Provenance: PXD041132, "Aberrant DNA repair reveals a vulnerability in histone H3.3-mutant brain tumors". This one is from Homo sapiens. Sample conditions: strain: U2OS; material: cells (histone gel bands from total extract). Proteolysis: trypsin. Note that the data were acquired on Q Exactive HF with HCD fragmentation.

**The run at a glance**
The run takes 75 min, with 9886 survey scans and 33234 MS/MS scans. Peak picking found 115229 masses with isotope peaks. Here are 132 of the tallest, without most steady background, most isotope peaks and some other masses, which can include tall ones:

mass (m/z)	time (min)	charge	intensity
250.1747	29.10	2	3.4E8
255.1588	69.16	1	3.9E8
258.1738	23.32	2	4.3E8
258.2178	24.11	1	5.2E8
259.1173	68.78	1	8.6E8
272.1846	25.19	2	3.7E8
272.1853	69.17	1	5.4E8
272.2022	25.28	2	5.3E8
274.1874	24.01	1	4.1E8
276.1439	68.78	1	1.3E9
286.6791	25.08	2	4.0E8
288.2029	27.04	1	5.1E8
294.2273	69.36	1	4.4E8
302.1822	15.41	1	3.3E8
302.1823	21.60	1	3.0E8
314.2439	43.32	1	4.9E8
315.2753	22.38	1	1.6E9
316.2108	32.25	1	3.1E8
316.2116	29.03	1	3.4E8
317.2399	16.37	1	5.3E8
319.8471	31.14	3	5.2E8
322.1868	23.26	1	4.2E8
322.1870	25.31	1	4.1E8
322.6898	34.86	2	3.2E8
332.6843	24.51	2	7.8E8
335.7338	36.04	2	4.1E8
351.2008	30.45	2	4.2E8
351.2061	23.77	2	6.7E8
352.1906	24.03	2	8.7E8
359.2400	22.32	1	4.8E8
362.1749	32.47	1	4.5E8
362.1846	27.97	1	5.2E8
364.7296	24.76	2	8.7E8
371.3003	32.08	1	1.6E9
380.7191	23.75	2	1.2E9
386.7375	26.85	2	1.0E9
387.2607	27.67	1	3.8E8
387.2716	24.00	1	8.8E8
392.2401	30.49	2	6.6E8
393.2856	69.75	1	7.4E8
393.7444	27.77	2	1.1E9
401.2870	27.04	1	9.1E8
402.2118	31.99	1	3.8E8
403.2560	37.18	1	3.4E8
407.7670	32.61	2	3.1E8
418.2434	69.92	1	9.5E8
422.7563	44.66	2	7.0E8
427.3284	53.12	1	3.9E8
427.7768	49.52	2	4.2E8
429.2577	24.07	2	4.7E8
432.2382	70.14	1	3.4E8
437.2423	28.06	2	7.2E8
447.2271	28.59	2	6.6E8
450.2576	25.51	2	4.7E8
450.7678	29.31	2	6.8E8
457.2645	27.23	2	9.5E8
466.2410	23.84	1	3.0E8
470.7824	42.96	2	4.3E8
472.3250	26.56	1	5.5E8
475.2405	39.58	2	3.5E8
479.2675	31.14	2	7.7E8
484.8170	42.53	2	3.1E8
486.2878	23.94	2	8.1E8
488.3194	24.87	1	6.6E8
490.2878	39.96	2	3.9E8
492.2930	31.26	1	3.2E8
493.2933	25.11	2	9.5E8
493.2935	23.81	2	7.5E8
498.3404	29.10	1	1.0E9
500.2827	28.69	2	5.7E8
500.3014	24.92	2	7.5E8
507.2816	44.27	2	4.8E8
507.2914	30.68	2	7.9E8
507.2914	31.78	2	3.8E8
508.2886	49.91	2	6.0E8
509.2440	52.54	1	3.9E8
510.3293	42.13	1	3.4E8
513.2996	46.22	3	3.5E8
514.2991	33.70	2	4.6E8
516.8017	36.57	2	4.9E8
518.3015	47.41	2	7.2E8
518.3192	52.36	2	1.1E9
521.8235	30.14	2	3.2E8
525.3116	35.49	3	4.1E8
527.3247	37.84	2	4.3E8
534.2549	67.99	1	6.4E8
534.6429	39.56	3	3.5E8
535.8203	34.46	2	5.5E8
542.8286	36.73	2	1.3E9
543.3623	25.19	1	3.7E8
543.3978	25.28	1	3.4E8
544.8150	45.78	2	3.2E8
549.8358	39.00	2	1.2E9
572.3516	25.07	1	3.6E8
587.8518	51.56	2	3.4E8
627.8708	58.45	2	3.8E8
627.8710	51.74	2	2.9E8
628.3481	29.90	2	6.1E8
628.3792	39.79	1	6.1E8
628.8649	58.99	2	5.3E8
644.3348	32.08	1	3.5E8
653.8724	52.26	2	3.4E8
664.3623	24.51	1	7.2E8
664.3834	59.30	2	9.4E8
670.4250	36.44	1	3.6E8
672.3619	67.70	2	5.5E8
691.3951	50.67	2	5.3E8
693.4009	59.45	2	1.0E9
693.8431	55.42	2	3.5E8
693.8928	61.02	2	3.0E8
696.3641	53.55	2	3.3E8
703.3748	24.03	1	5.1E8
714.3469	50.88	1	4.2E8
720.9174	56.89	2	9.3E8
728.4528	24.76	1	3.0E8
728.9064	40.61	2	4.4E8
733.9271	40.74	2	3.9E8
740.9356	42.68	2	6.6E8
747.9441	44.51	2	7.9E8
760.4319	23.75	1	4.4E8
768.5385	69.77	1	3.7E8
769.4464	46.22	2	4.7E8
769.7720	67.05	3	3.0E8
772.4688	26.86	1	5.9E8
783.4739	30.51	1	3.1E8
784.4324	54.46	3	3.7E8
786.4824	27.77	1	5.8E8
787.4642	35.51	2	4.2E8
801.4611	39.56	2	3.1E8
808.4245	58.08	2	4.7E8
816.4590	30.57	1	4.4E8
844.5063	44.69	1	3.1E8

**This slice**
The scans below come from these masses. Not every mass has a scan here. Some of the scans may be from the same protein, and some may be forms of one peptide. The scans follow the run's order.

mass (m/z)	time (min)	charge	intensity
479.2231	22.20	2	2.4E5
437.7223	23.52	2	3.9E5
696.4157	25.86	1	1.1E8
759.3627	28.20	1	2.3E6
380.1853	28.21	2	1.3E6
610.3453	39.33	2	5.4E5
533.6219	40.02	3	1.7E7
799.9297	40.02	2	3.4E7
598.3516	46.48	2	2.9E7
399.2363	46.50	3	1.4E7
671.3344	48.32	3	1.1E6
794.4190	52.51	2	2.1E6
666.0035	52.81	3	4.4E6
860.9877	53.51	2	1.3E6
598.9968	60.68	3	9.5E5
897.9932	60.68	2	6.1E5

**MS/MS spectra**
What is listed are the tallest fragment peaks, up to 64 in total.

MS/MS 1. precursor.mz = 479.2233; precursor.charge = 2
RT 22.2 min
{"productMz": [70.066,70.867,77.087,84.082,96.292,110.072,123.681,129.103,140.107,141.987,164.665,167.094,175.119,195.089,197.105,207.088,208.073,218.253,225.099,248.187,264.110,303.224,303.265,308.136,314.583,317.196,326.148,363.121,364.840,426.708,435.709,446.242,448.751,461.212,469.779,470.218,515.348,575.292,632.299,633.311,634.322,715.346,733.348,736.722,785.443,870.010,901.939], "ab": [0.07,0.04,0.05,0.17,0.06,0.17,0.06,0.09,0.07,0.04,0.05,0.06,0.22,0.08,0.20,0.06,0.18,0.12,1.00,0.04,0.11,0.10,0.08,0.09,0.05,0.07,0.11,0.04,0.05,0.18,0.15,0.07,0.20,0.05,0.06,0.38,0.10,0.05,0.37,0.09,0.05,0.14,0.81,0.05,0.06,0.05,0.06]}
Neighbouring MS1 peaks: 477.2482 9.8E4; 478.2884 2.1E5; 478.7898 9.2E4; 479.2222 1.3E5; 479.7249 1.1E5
Interpretation: SHTGEEAAR 0.99
Protein: Copine-2 (CPNE2, Q96FN4)
Identified fragments: [(110.072, "immonium H"), (175.119, "y(1)"), (197.105, "a(2)"), (207.088, "b(2)-H2O"), (225.099, "b(2)"), (308.136, "b(3)-H2O"), (317.196, "y(3)"), (326.148, "b(3)"), (426.708, "y(8)-H2O++"), (435.709, "y(8)++"), (446.242, "y(4)"), (470.218, "prec-H2O++"), (632.299, "y(6)"), (715.346, "y(7)-H2O"), (733.348, "y(7)")]

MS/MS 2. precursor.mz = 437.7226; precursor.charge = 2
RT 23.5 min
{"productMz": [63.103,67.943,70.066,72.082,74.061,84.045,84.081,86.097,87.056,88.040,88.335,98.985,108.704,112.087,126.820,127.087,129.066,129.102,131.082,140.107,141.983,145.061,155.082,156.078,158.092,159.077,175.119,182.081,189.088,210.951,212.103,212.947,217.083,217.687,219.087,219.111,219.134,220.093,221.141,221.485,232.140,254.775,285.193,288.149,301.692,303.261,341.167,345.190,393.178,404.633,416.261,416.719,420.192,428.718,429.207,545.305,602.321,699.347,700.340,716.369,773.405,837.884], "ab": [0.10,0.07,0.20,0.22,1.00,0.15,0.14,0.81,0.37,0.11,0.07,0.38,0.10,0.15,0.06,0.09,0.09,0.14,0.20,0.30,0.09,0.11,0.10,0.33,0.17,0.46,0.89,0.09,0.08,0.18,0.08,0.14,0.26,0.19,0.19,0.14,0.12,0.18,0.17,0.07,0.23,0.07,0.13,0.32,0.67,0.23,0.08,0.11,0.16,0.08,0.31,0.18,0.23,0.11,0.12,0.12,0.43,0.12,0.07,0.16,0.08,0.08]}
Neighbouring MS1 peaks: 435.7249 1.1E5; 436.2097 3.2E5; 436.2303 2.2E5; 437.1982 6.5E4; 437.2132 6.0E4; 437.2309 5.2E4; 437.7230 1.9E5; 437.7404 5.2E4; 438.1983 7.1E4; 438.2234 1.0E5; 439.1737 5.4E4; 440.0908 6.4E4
Interpretation: TGNGEK[Propionyl]GR 0.90
Protein: Isoform 3 of Hyccin (HYCC1, Q9BYI3-3)
Identified fragments: [(74.061, "a(1)"), (84.045, "immonium E-H2O"), (87.056, "immonium N"), (112.087, "immonium R-NH3"), (131.082, "a(2)"), (158.092, "y(1)-NH3"), (159.077, "b(2)"), (175.119, "y(1)"), (232.140, "y(2)"), (416.261, "y(3)"), (428.718, "prec-H2O++"), (429.207, "prec-NH3++"), (545.305, "y(4)"), (602.321, "y(5)"), (699.347, "y(6)-NH3"), (716.369, "y(6)")]

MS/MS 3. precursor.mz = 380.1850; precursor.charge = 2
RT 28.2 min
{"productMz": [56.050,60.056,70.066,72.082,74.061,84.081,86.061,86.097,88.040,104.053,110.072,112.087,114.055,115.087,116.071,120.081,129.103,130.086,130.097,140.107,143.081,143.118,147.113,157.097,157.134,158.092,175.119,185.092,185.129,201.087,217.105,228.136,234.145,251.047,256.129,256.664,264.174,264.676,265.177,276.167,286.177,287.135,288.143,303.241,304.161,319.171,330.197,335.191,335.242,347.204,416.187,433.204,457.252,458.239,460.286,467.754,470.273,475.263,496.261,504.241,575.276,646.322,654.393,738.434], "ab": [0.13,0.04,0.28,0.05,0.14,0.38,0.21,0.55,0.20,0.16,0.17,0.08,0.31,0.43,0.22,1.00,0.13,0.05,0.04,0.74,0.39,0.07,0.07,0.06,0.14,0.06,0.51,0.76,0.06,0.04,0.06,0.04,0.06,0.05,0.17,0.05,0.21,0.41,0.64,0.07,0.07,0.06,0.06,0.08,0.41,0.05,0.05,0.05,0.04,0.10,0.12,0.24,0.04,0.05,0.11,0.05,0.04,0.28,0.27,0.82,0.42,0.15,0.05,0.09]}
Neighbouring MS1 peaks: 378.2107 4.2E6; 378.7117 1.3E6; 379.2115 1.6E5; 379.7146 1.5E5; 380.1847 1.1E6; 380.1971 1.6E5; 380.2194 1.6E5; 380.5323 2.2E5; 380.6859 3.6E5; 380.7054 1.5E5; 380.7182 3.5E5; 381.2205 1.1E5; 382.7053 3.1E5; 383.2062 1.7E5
Interpretation: [Acetyl]-AAAAEER 0.99
Protein: F-box only protein 28 (FBXO28, Q9NVF7) (or a close relative)
Identified fragments: [(86.061, "a(1)"), (112.087, "immonium R-NH3"), (114.055, "b(1)"), (157.097, "a(2)"), (158.092, "y(1)-NH3"), (175.119, "y(1)"), (185.092, "b(2)"), (228.136, "a(3)"), (256.129, "b(3)"), (287.135, "y(2)-NH3"), (288.143, "y(5)++"), (304.161, "y(2)"), (433.204, "y(3)"), (504.241, "y(4)"), (575.276, "y(5)"), (646.322, "y(6)")]

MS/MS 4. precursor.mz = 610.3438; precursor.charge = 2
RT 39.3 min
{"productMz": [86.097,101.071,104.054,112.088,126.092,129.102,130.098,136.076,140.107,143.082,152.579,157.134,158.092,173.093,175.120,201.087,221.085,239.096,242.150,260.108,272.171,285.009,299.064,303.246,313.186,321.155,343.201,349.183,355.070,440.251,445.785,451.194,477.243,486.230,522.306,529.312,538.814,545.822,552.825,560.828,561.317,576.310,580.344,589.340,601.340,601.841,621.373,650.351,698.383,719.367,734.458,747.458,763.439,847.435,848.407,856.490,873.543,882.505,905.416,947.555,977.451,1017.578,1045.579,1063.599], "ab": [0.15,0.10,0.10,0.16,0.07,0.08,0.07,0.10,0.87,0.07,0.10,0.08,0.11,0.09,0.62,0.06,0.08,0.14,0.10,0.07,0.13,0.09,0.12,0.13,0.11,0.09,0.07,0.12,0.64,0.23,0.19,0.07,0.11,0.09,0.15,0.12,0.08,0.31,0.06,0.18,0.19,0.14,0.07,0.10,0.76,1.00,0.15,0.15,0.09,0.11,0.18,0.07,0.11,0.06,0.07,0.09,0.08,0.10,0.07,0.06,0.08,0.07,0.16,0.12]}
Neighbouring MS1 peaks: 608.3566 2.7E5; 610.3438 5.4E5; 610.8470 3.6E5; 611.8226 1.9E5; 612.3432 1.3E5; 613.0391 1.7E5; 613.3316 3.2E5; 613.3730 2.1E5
Interpretation: EAERLVK[Propionyl]YR 0.90
Protein: NADH dehydrogenase [ubiquinone] 1 beta subcomplex subunit 11, mitochondrial (NDUFB11, Q9NX14)
Identified fragments: [(86.097, "immonium L/I"), (112.088, "immonium R-NH3"), (136.076, "immonium Y"), (158.092, "y(1)-NH3"), (173.093, "a(2)"), (175.120, "y(1)"), (201.087, "b(2)"), (321.155, "y(2)-NH3"), (445.785, "y(6)++"), (486.230, "b(4)"), (522.306, "y(3)"), (545.822, "y(8)++"), (601.340, "prec-H2O++"), (601.841, "prec-H2O++ iso1"), (621.373, "y(4)"), (698.383, "b(6)"), (734.458, "y(5)"), (873.543, "y(6)-NH3"), (882.505, "b(7)"), (1017.578, "a(8)"), (1045.579, "b(8)")]

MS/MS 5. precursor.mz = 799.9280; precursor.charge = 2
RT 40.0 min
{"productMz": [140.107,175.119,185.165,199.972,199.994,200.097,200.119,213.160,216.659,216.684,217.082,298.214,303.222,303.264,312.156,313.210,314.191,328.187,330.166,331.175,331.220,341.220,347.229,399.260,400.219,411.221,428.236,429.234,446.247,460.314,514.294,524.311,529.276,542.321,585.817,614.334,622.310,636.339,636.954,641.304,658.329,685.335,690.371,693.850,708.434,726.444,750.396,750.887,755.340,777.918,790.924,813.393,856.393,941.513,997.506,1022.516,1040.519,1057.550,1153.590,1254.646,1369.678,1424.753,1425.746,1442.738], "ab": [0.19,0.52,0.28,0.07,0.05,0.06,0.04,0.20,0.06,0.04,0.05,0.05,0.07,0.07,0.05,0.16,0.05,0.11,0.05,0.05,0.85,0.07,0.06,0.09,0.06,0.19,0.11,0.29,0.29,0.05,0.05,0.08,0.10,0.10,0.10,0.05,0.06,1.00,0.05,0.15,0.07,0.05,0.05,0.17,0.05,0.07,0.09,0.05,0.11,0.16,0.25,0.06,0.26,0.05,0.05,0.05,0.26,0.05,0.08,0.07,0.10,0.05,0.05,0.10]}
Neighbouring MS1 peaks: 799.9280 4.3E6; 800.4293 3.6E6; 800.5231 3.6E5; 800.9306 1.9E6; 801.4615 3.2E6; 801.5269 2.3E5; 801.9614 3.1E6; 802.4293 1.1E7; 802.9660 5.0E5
Interpretation: VIDTIK[Propionyl]TNPDDRR 0.90
Protein: Thymidylate synthase (TYMS, P04818)
Identified fragments: [(175.119, "y(1)"), (185.165, "a(2)"), (213.160, "b(2)"), (217.082, "DT internal"), (298.214, "IK[Propionyl] internal"), (312.156, "IDT-H2O internal"), (313.210, "y(2)-H2O"), (314.191, "y(2)-NH3"), (328.187, "b(3)"), (330.166, "IDT internal"), (331.220, "y(2)"), (399.260, "TIK[Propionyl] internal"), (400.219, "K[Propionyl]TN internal"), (411.221, "b(4)-H2O"), (428.236, "y(3)-H2O"), (429.234, "b(4)"), (446.247, "y(3)"), (524.311, "b(5)-H2O"), (529.276, "y(8)++"), (542.321, "b(5)"), (585.817, "y(9)++"), (636.339, "y(10)++"), (641.304, "y(5)-NH3"), (658.329, "y(5)"), (685.335, "y(11)-NH3++"), (693.850, "y(11)++"), (708.434, "b(6)-H2O"), (726.444, "b(6)"), (750.396, "y(12)++"), (755.340, "y(6)-NH3"), (790.924, "prec-H2O++"), (856.393, "y(7)-NH3"), (1040.519, "y(8)-NH3"), (1057.550, "y(8)"), (1254.646, "y(10)-NH3"), (1369.678, "y(11)-NH3"), (1424.753, "b(12)"), (1425.746, "b(12) iso1")]

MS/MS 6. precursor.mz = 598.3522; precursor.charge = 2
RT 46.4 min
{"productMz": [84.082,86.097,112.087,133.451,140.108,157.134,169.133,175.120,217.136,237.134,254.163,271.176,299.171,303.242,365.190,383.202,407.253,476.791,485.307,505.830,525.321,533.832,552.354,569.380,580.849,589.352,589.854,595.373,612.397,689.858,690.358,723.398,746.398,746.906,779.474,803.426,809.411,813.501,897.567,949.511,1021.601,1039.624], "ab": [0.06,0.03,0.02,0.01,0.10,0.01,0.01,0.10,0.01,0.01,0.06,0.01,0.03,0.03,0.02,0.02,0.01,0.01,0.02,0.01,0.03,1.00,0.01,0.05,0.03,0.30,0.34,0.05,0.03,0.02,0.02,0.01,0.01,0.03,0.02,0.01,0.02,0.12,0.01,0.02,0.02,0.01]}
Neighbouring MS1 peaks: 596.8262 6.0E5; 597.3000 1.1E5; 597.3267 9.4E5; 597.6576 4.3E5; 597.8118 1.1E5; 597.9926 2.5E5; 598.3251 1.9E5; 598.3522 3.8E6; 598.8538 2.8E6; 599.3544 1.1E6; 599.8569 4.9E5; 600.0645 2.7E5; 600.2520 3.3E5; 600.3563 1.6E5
Interpretation: EPRPFPK[Propionyl]LR 0.90
Protein: Thymidylate synthase (TYMS, P04818)
Identified fragments: [(86.097, "immonium L/I"), (112.087, "immonium R-NH3"), (175.120, "y(1)"), (254.163, "PR internal"), (271.176, "y(2)-NH3"), (365.190, "b(3)-H2O"), (383.202, "b(3)"), (407.253, "y(6)++"), (476.791, "y(7)-NH3++"), (485.307, "y(7)++"), (525.321, "y(8)-NH3++"), (533.832, "y(8)++"), (552.354, "y(4)-NH3"), (569.380, "y(4)"), (589.352, "prec-H2O++"), (589.854, "prec-H2O++ iso1"), (813.501, "y(6)"), (1021.601, "b(8)")]

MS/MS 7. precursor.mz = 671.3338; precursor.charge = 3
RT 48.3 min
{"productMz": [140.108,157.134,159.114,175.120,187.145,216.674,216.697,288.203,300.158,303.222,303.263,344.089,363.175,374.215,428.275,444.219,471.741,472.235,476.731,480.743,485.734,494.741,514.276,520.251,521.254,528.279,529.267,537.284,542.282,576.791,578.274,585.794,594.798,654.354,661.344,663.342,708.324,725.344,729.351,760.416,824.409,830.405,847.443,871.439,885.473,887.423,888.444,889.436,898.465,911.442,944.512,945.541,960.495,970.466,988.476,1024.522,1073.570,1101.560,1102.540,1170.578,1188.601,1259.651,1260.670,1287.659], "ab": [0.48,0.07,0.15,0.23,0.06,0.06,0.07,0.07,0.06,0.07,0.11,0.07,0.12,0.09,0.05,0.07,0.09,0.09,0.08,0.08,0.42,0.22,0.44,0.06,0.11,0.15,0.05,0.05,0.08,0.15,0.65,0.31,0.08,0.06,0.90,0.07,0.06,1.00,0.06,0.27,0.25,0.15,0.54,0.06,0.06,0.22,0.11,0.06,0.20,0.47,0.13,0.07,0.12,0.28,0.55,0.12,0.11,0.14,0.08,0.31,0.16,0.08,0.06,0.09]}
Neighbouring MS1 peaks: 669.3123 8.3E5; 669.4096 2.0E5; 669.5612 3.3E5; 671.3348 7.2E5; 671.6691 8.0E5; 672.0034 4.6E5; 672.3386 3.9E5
Interpretation: K[Propionyl]DDRTGTGTLSVFGM[Oxidation]QAR 0.90
Protein: Thymidylate synthase (TYMS, P04818)
Identified fragments: [(157.134, "a(1)"), (175.120, "y(1)"), (300.158, "b(2)"), (363.175, "y(6)++"), (374.215, "y(3)"), (444.219, "b(8)++"), (485.734, "b(9)-H2O++"), (494.741, "b(9)++"), (514.276, "y(5)-CH4SO"), (521.254, "y(4)"), (542.282, "b(10)-H2O++"), (578.274, "y(5)"), (585.794, "b(11)-H2O++"), (594.798, "b(11)++"), (661.344, "y(6)-CH4SO"), (708.324, "y(6)-NH3"), (725.344, "y(6)"), (729.351, "b(6)"), (760.416, "y(7)-CH4SO"), (824.409, "y(7)"), (830.405, "b(7)"), (847.443, "y(8)-CH4SO"), (887.423, "b(8)"), (911.442, "y(8)"), (970.466, "b(9)-H2O"), (988.476, "b(9)"), (1024.522, "y(9)"), (1073.570, "a(10)"), (1101.560, "b(10)"), (1170.578, "b(11)-H2O"), (1188.601, "b(11)"), (1287.659, "b(12)")]

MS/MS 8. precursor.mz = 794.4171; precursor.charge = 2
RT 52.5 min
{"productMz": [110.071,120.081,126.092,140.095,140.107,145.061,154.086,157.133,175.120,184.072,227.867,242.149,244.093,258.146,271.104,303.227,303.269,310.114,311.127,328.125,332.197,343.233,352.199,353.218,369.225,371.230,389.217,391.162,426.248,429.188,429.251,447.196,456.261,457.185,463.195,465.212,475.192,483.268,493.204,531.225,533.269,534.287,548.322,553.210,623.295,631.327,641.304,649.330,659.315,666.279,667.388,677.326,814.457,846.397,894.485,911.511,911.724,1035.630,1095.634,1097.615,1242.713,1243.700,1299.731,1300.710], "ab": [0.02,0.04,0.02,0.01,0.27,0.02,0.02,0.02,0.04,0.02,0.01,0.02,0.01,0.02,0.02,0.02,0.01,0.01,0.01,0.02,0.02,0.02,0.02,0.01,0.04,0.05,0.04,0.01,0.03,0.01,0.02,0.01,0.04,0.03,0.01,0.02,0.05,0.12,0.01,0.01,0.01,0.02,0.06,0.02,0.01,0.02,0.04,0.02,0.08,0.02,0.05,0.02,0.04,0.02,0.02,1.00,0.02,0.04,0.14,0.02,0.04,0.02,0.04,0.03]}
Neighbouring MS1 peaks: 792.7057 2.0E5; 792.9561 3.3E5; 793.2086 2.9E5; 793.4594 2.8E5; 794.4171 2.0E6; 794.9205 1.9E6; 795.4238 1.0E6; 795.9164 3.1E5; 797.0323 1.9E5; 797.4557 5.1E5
Interpretation: GSGSGFK[Propionyl]PFK[Propionyl]GGPPR 0.90
Protein: SAFB-like transcription modulator (SLTM, Q9NWH9)
Identified fragments: [(120.081, "immonium F"), (145.061, "b(2)"), (175.120, "y(1)"), (184.072, "b(3)-H2O"), (242.149, "K[Propionyl]G internal"), (271.104, "b(4)-H2O"), (328.125, "b(5)-H2O"), (332.197, "FK[Propionyl] internal"), (352.199, "y(3)-NH3"), (369.225, "y(3)"), (389.217, "GFK[Propionyl] internal"), (426.248, "y(4)"), (429.251, "FK[Propionyl]P internal"), (456.261, "y(8)++"), (465.212, "a(6)"), (475.192, "b(6)-H2O"), (483.268, "y(5)"), (493.204, "b(6)"), (548.322, "y(9)++"), (649.330, "a(7)"), (659.315, "b(7)-H2O"), (667.388, "y(6)"), (677.326, "b(7)"), (814.457, "y(7)"), (894.485, "y(8)-NH3"), (911.511, "y(8)"), (1095.634, "y(9)"), (1242.713, "y(10)"), (1299.731, "y(11)")]

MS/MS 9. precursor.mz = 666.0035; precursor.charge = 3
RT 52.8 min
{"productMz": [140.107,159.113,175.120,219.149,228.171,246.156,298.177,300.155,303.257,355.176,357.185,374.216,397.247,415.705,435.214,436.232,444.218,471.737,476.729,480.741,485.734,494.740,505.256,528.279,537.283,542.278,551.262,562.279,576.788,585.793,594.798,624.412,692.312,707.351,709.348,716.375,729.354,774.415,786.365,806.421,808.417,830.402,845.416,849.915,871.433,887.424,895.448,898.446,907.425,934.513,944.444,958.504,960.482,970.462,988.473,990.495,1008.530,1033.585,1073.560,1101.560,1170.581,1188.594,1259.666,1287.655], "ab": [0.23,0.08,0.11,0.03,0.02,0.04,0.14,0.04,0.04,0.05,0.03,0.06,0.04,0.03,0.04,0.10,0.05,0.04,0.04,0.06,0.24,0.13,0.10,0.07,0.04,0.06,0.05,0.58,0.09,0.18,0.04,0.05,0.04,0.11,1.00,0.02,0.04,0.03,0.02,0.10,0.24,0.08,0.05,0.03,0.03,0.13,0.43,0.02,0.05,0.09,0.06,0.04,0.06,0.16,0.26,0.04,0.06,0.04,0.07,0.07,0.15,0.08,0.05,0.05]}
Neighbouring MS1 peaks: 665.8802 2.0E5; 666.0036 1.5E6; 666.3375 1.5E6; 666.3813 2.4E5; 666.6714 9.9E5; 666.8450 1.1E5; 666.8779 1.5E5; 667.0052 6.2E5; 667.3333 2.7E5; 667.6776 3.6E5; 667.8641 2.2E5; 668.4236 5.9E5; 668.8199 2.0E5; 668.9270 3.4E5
Compared with scan 7, the neutral mass is about 15.99 Da lighter. The peaks in common include scan 7's b(9), b(9)++, b(10), b(11), b(11)++, b(12), y(1) and y(3). Moved by the same mass, divided by the ion's charge: scan 7's y(4) to 505.256, y(5) to 562.279, y(6) to 709.348, y(6)++ to 355.176, y(7) to 808.417.
Interpretation: K[Propionyl]DDRTGTGTLSVFGMQAR 0.80 or [Propionyl]-KDDRTGTGTLSVFGMQAR 0.05
The peaks do not settle the modification site.
Protein: Thymidylate synthase (TYMS, P04818)
Identified fragments for the first candidate: [(175.120, "y(1)"), (246.156, "y(2)"), (300.155, "b(2)"), (355.176, "y(6)++"), (357.185, "y(3)-NH3"), (374.216, "y(3)"), (415.705, "b(7)++"), (435.214, "b(8)-H2O++"), (444.218, "b(8)++"), (485.734, "b(9)-H2O++"), (494.740, "b(9)++"), (505.256, "y(4)"), (542.278, "b(10)-H2O++"), (562.279, "y(5)"), (585.793, "b(11)-H2O++"), (594.798, "b(11)++"), (709.348, "y(6)"), (729.354, "b(6)"), (808.417, "y(7)"), (830.402, "b(7)"), (887.424, "b(8)"), (895.448, "y(8)"), (960.482, "a(9)"), (970.462, "b(9)-H2O"), (988.473, "b(9)"), (1008.530, "y(9)"), (1073.560, "a(10)"), (1101.560, "b(10)"), (1170.581, "b(11)-H2O"), (1188.594, "b(11)"), (1259.666, "a(12)"), (1287.655, "b(12)")]

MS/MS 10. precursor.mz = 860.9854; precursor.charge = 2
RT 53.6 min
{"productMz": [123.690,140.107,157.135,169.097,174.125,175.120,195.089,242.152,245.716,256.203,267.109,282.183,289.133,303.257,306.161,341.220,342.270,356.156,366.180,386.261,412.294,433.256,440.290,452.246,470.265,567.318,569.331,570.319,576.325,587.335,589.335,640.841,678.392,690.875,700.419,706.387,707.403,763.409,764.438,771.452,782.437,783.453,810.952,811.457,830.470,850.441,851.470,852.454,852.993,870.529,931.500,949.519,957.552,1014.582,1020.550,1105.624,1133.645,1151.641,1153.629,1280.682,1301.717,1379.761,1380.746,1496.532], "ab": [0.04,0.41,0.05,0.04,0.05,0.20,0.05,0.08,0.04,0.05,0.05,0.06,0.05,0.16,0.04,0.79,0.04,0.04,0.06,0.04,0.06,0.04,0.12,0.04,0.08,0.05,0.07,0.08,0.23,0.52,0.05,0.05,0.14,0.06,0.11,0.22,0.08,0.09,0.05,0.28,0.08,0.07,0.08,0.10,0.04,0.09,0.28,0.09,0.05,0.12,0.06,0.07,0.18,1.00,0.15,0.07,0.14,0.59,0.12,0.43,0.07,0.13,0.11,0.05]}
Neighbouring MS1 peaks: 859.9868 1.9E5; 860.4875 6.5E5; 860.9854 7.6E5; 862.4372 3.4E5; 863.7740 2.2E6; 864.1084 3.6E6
Interpretation: VGK[Propionyl]VEHGSVALPAIMR via the M+1 peak 0.90
Protein: Talin-1 (TLN1, Q9Y490)
Identified fragments: [(169.097, "PA internal"), (175.120, "y(1)"), (195.089, "HG internal"), (242.152, "GK[Propionyl] internal"), (267.109, "EH internal"), (282.183, "ALP internal"), (289.133, "y(2)-NH3"), (306.161, "y(2)"), (341.220, "b(3)"), (366.180, "VEH internal"), (412.294, "a(4)"), (440.290, "b(4)"), (470.265, "GK[Propionyl]VE internal"), (567.318, "b(11)++"), (569.331, "b(5)"), (576.325, "y(11)++"), (587.335, "y(5)"), (640.841, "y(12)++"), (678.392, "a(6)"), (700.419, "y(6)"), (706.387, "b(6)"), (763.409, "b(7)"), (771.452, "y(7)"), (782.437, "y(14)++"), (810.952, "y(15)++"), (811.457, "y(15)++ iso1"), (850.441, "b(8)"), (851.470, "prec-H2O++"), (870.529, "y(8)"), (931.500, "b(9)-H2O"), (949.519, "b(9)"), (957.552, "y(9)"), (1014.582, "y(10)"), (1020.550, "b(10)"), (1133.645, "b(11)"), (1151.641, "y(11)"), (1280.682, "y(12)"), (1301.717, "b(13)"), (1379.761, "y(13)")]

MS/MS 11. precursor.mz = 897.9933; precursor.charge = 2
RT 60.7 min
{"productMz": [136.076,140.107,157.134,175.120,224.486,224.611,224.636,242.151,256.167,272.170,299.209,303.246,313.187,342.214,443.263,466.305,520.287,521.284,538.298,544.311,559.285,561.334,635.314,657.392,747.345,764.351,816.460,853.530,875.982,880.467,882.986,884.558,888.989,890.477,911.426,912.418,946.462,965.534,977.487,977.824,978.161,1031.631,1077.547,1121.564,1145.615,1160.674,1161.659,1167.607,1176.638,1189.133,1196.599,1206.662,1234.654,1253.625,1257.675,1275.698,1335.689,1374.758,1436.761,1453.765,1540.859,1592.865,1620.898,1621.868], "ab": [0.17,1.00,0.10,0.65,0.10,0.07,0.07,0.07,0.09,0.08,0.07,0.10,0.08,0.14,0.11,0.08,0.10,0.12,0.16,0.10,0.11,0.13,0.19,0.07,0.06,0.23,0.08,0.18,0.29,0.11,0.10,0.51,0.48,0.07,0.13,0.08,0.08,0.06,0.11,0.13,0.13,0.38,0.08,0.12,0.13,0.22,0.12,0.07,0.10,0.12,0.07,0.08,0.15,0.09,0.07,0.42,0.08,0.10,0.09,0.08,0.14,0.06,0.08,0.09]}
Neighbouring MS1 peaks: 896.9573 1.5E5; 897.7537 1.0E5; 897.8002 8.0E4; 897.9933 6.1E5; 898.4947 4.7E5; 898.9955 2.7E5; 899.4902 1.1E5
Interpretation: YSLRDEFPLLTTK[Propionyl]R 0.90
Protein: Thymidylate synthase (TYMS, P04818)
Identified fragments: [(136.076, "immonium Y"), (175.120, "y(1)"), (342.214, "y(2)-NH3"), (443.263, "y(3)-NH3"), (520.287, "b(4)"), (544.311, "y(4)-NH3"), (561.334, "y(4)"), (635.314, "b(5)"), (657.392, "y(5)-NH3"), (747.345, "b(6)-NH3"), (764.351, "b(6)"), (816.460, "y(13)++"), (884.558, "y(7)"), (888.989, "prec-H2O++"), (911.426, "b(7)"), (1031.631, "y(8)"), (1121.564, "b(9)"), (1160.674, "y(9)"), (1234.654, "b(10)"), (1257.675, "y(10)-H2O"), (1275.698, "y(10)"), (1335.689, "b(11)"), (1436.761, "b(12)")]

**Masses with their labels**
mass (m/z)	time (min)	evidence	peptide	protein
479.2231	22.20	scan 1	SHTGEEAAR	CPNE2
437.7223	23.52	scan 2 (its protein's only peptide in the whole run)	TGNGEK[Propionyl]GR	HYCC1 (rests on one peptide)
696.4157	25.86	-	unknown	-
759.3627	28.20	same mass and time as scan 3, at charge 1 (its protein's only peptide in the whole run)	[Acetyl]-AAAAEER	FBXO28 (or a close relative) (rests on one peptide)
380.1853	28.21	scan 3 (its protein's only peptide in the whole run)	[Acetyl]-AAAAEER	FBXO28 (or a close relative) (rests on one peptide)
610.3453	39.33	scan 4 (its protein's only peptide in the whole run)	EAERLVK[Propionyl]YR	NDUFB11 (rests on one peptide)
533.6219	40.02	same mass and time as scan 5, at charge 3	VIDTIK[Propionyl]TNPDDRR	TYMS
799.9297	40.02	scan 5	VIDTIK[Propionyl]TNPDDRR	TYMS
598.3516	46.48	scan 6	EPRPFPK[Propionyl]LR	TYMS
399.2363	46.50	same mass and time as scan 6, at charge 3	EPRPFPK[Propionyl]LR	TYMS
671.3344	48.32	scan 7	K[Propionyl]DDRTGTGTLSVFGM[Oxidation]QAR	TYMS
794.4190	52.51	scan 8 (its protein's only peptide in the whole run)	GSGSGFK[Propionyl]PFK[Propionyl]GGPPR	SLTM (rests on one peptide)
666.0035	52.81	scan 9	K[Propionyl]DDRTGTGTLSVFGMQAR (site uncertain)	TYMS
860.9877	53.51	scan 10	VGK[Propionyl]VEHGSVALPAIMR via the M+1 peak	TLN1
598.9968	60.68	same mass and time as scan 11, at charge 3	YSLRDEFPLLTTK[Propionyl]R	TYMS
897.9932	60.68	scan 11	YSLRDEFPLLTTK[Propionyl]R	TYMS

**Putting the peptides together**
- Scans 5, 6, 7, 9 and 11: 4 peptides of Thymidylate synthase (TYMS, P04818). These scans cover residues 47-78, 164-176 and 272-280 of its 313 residues.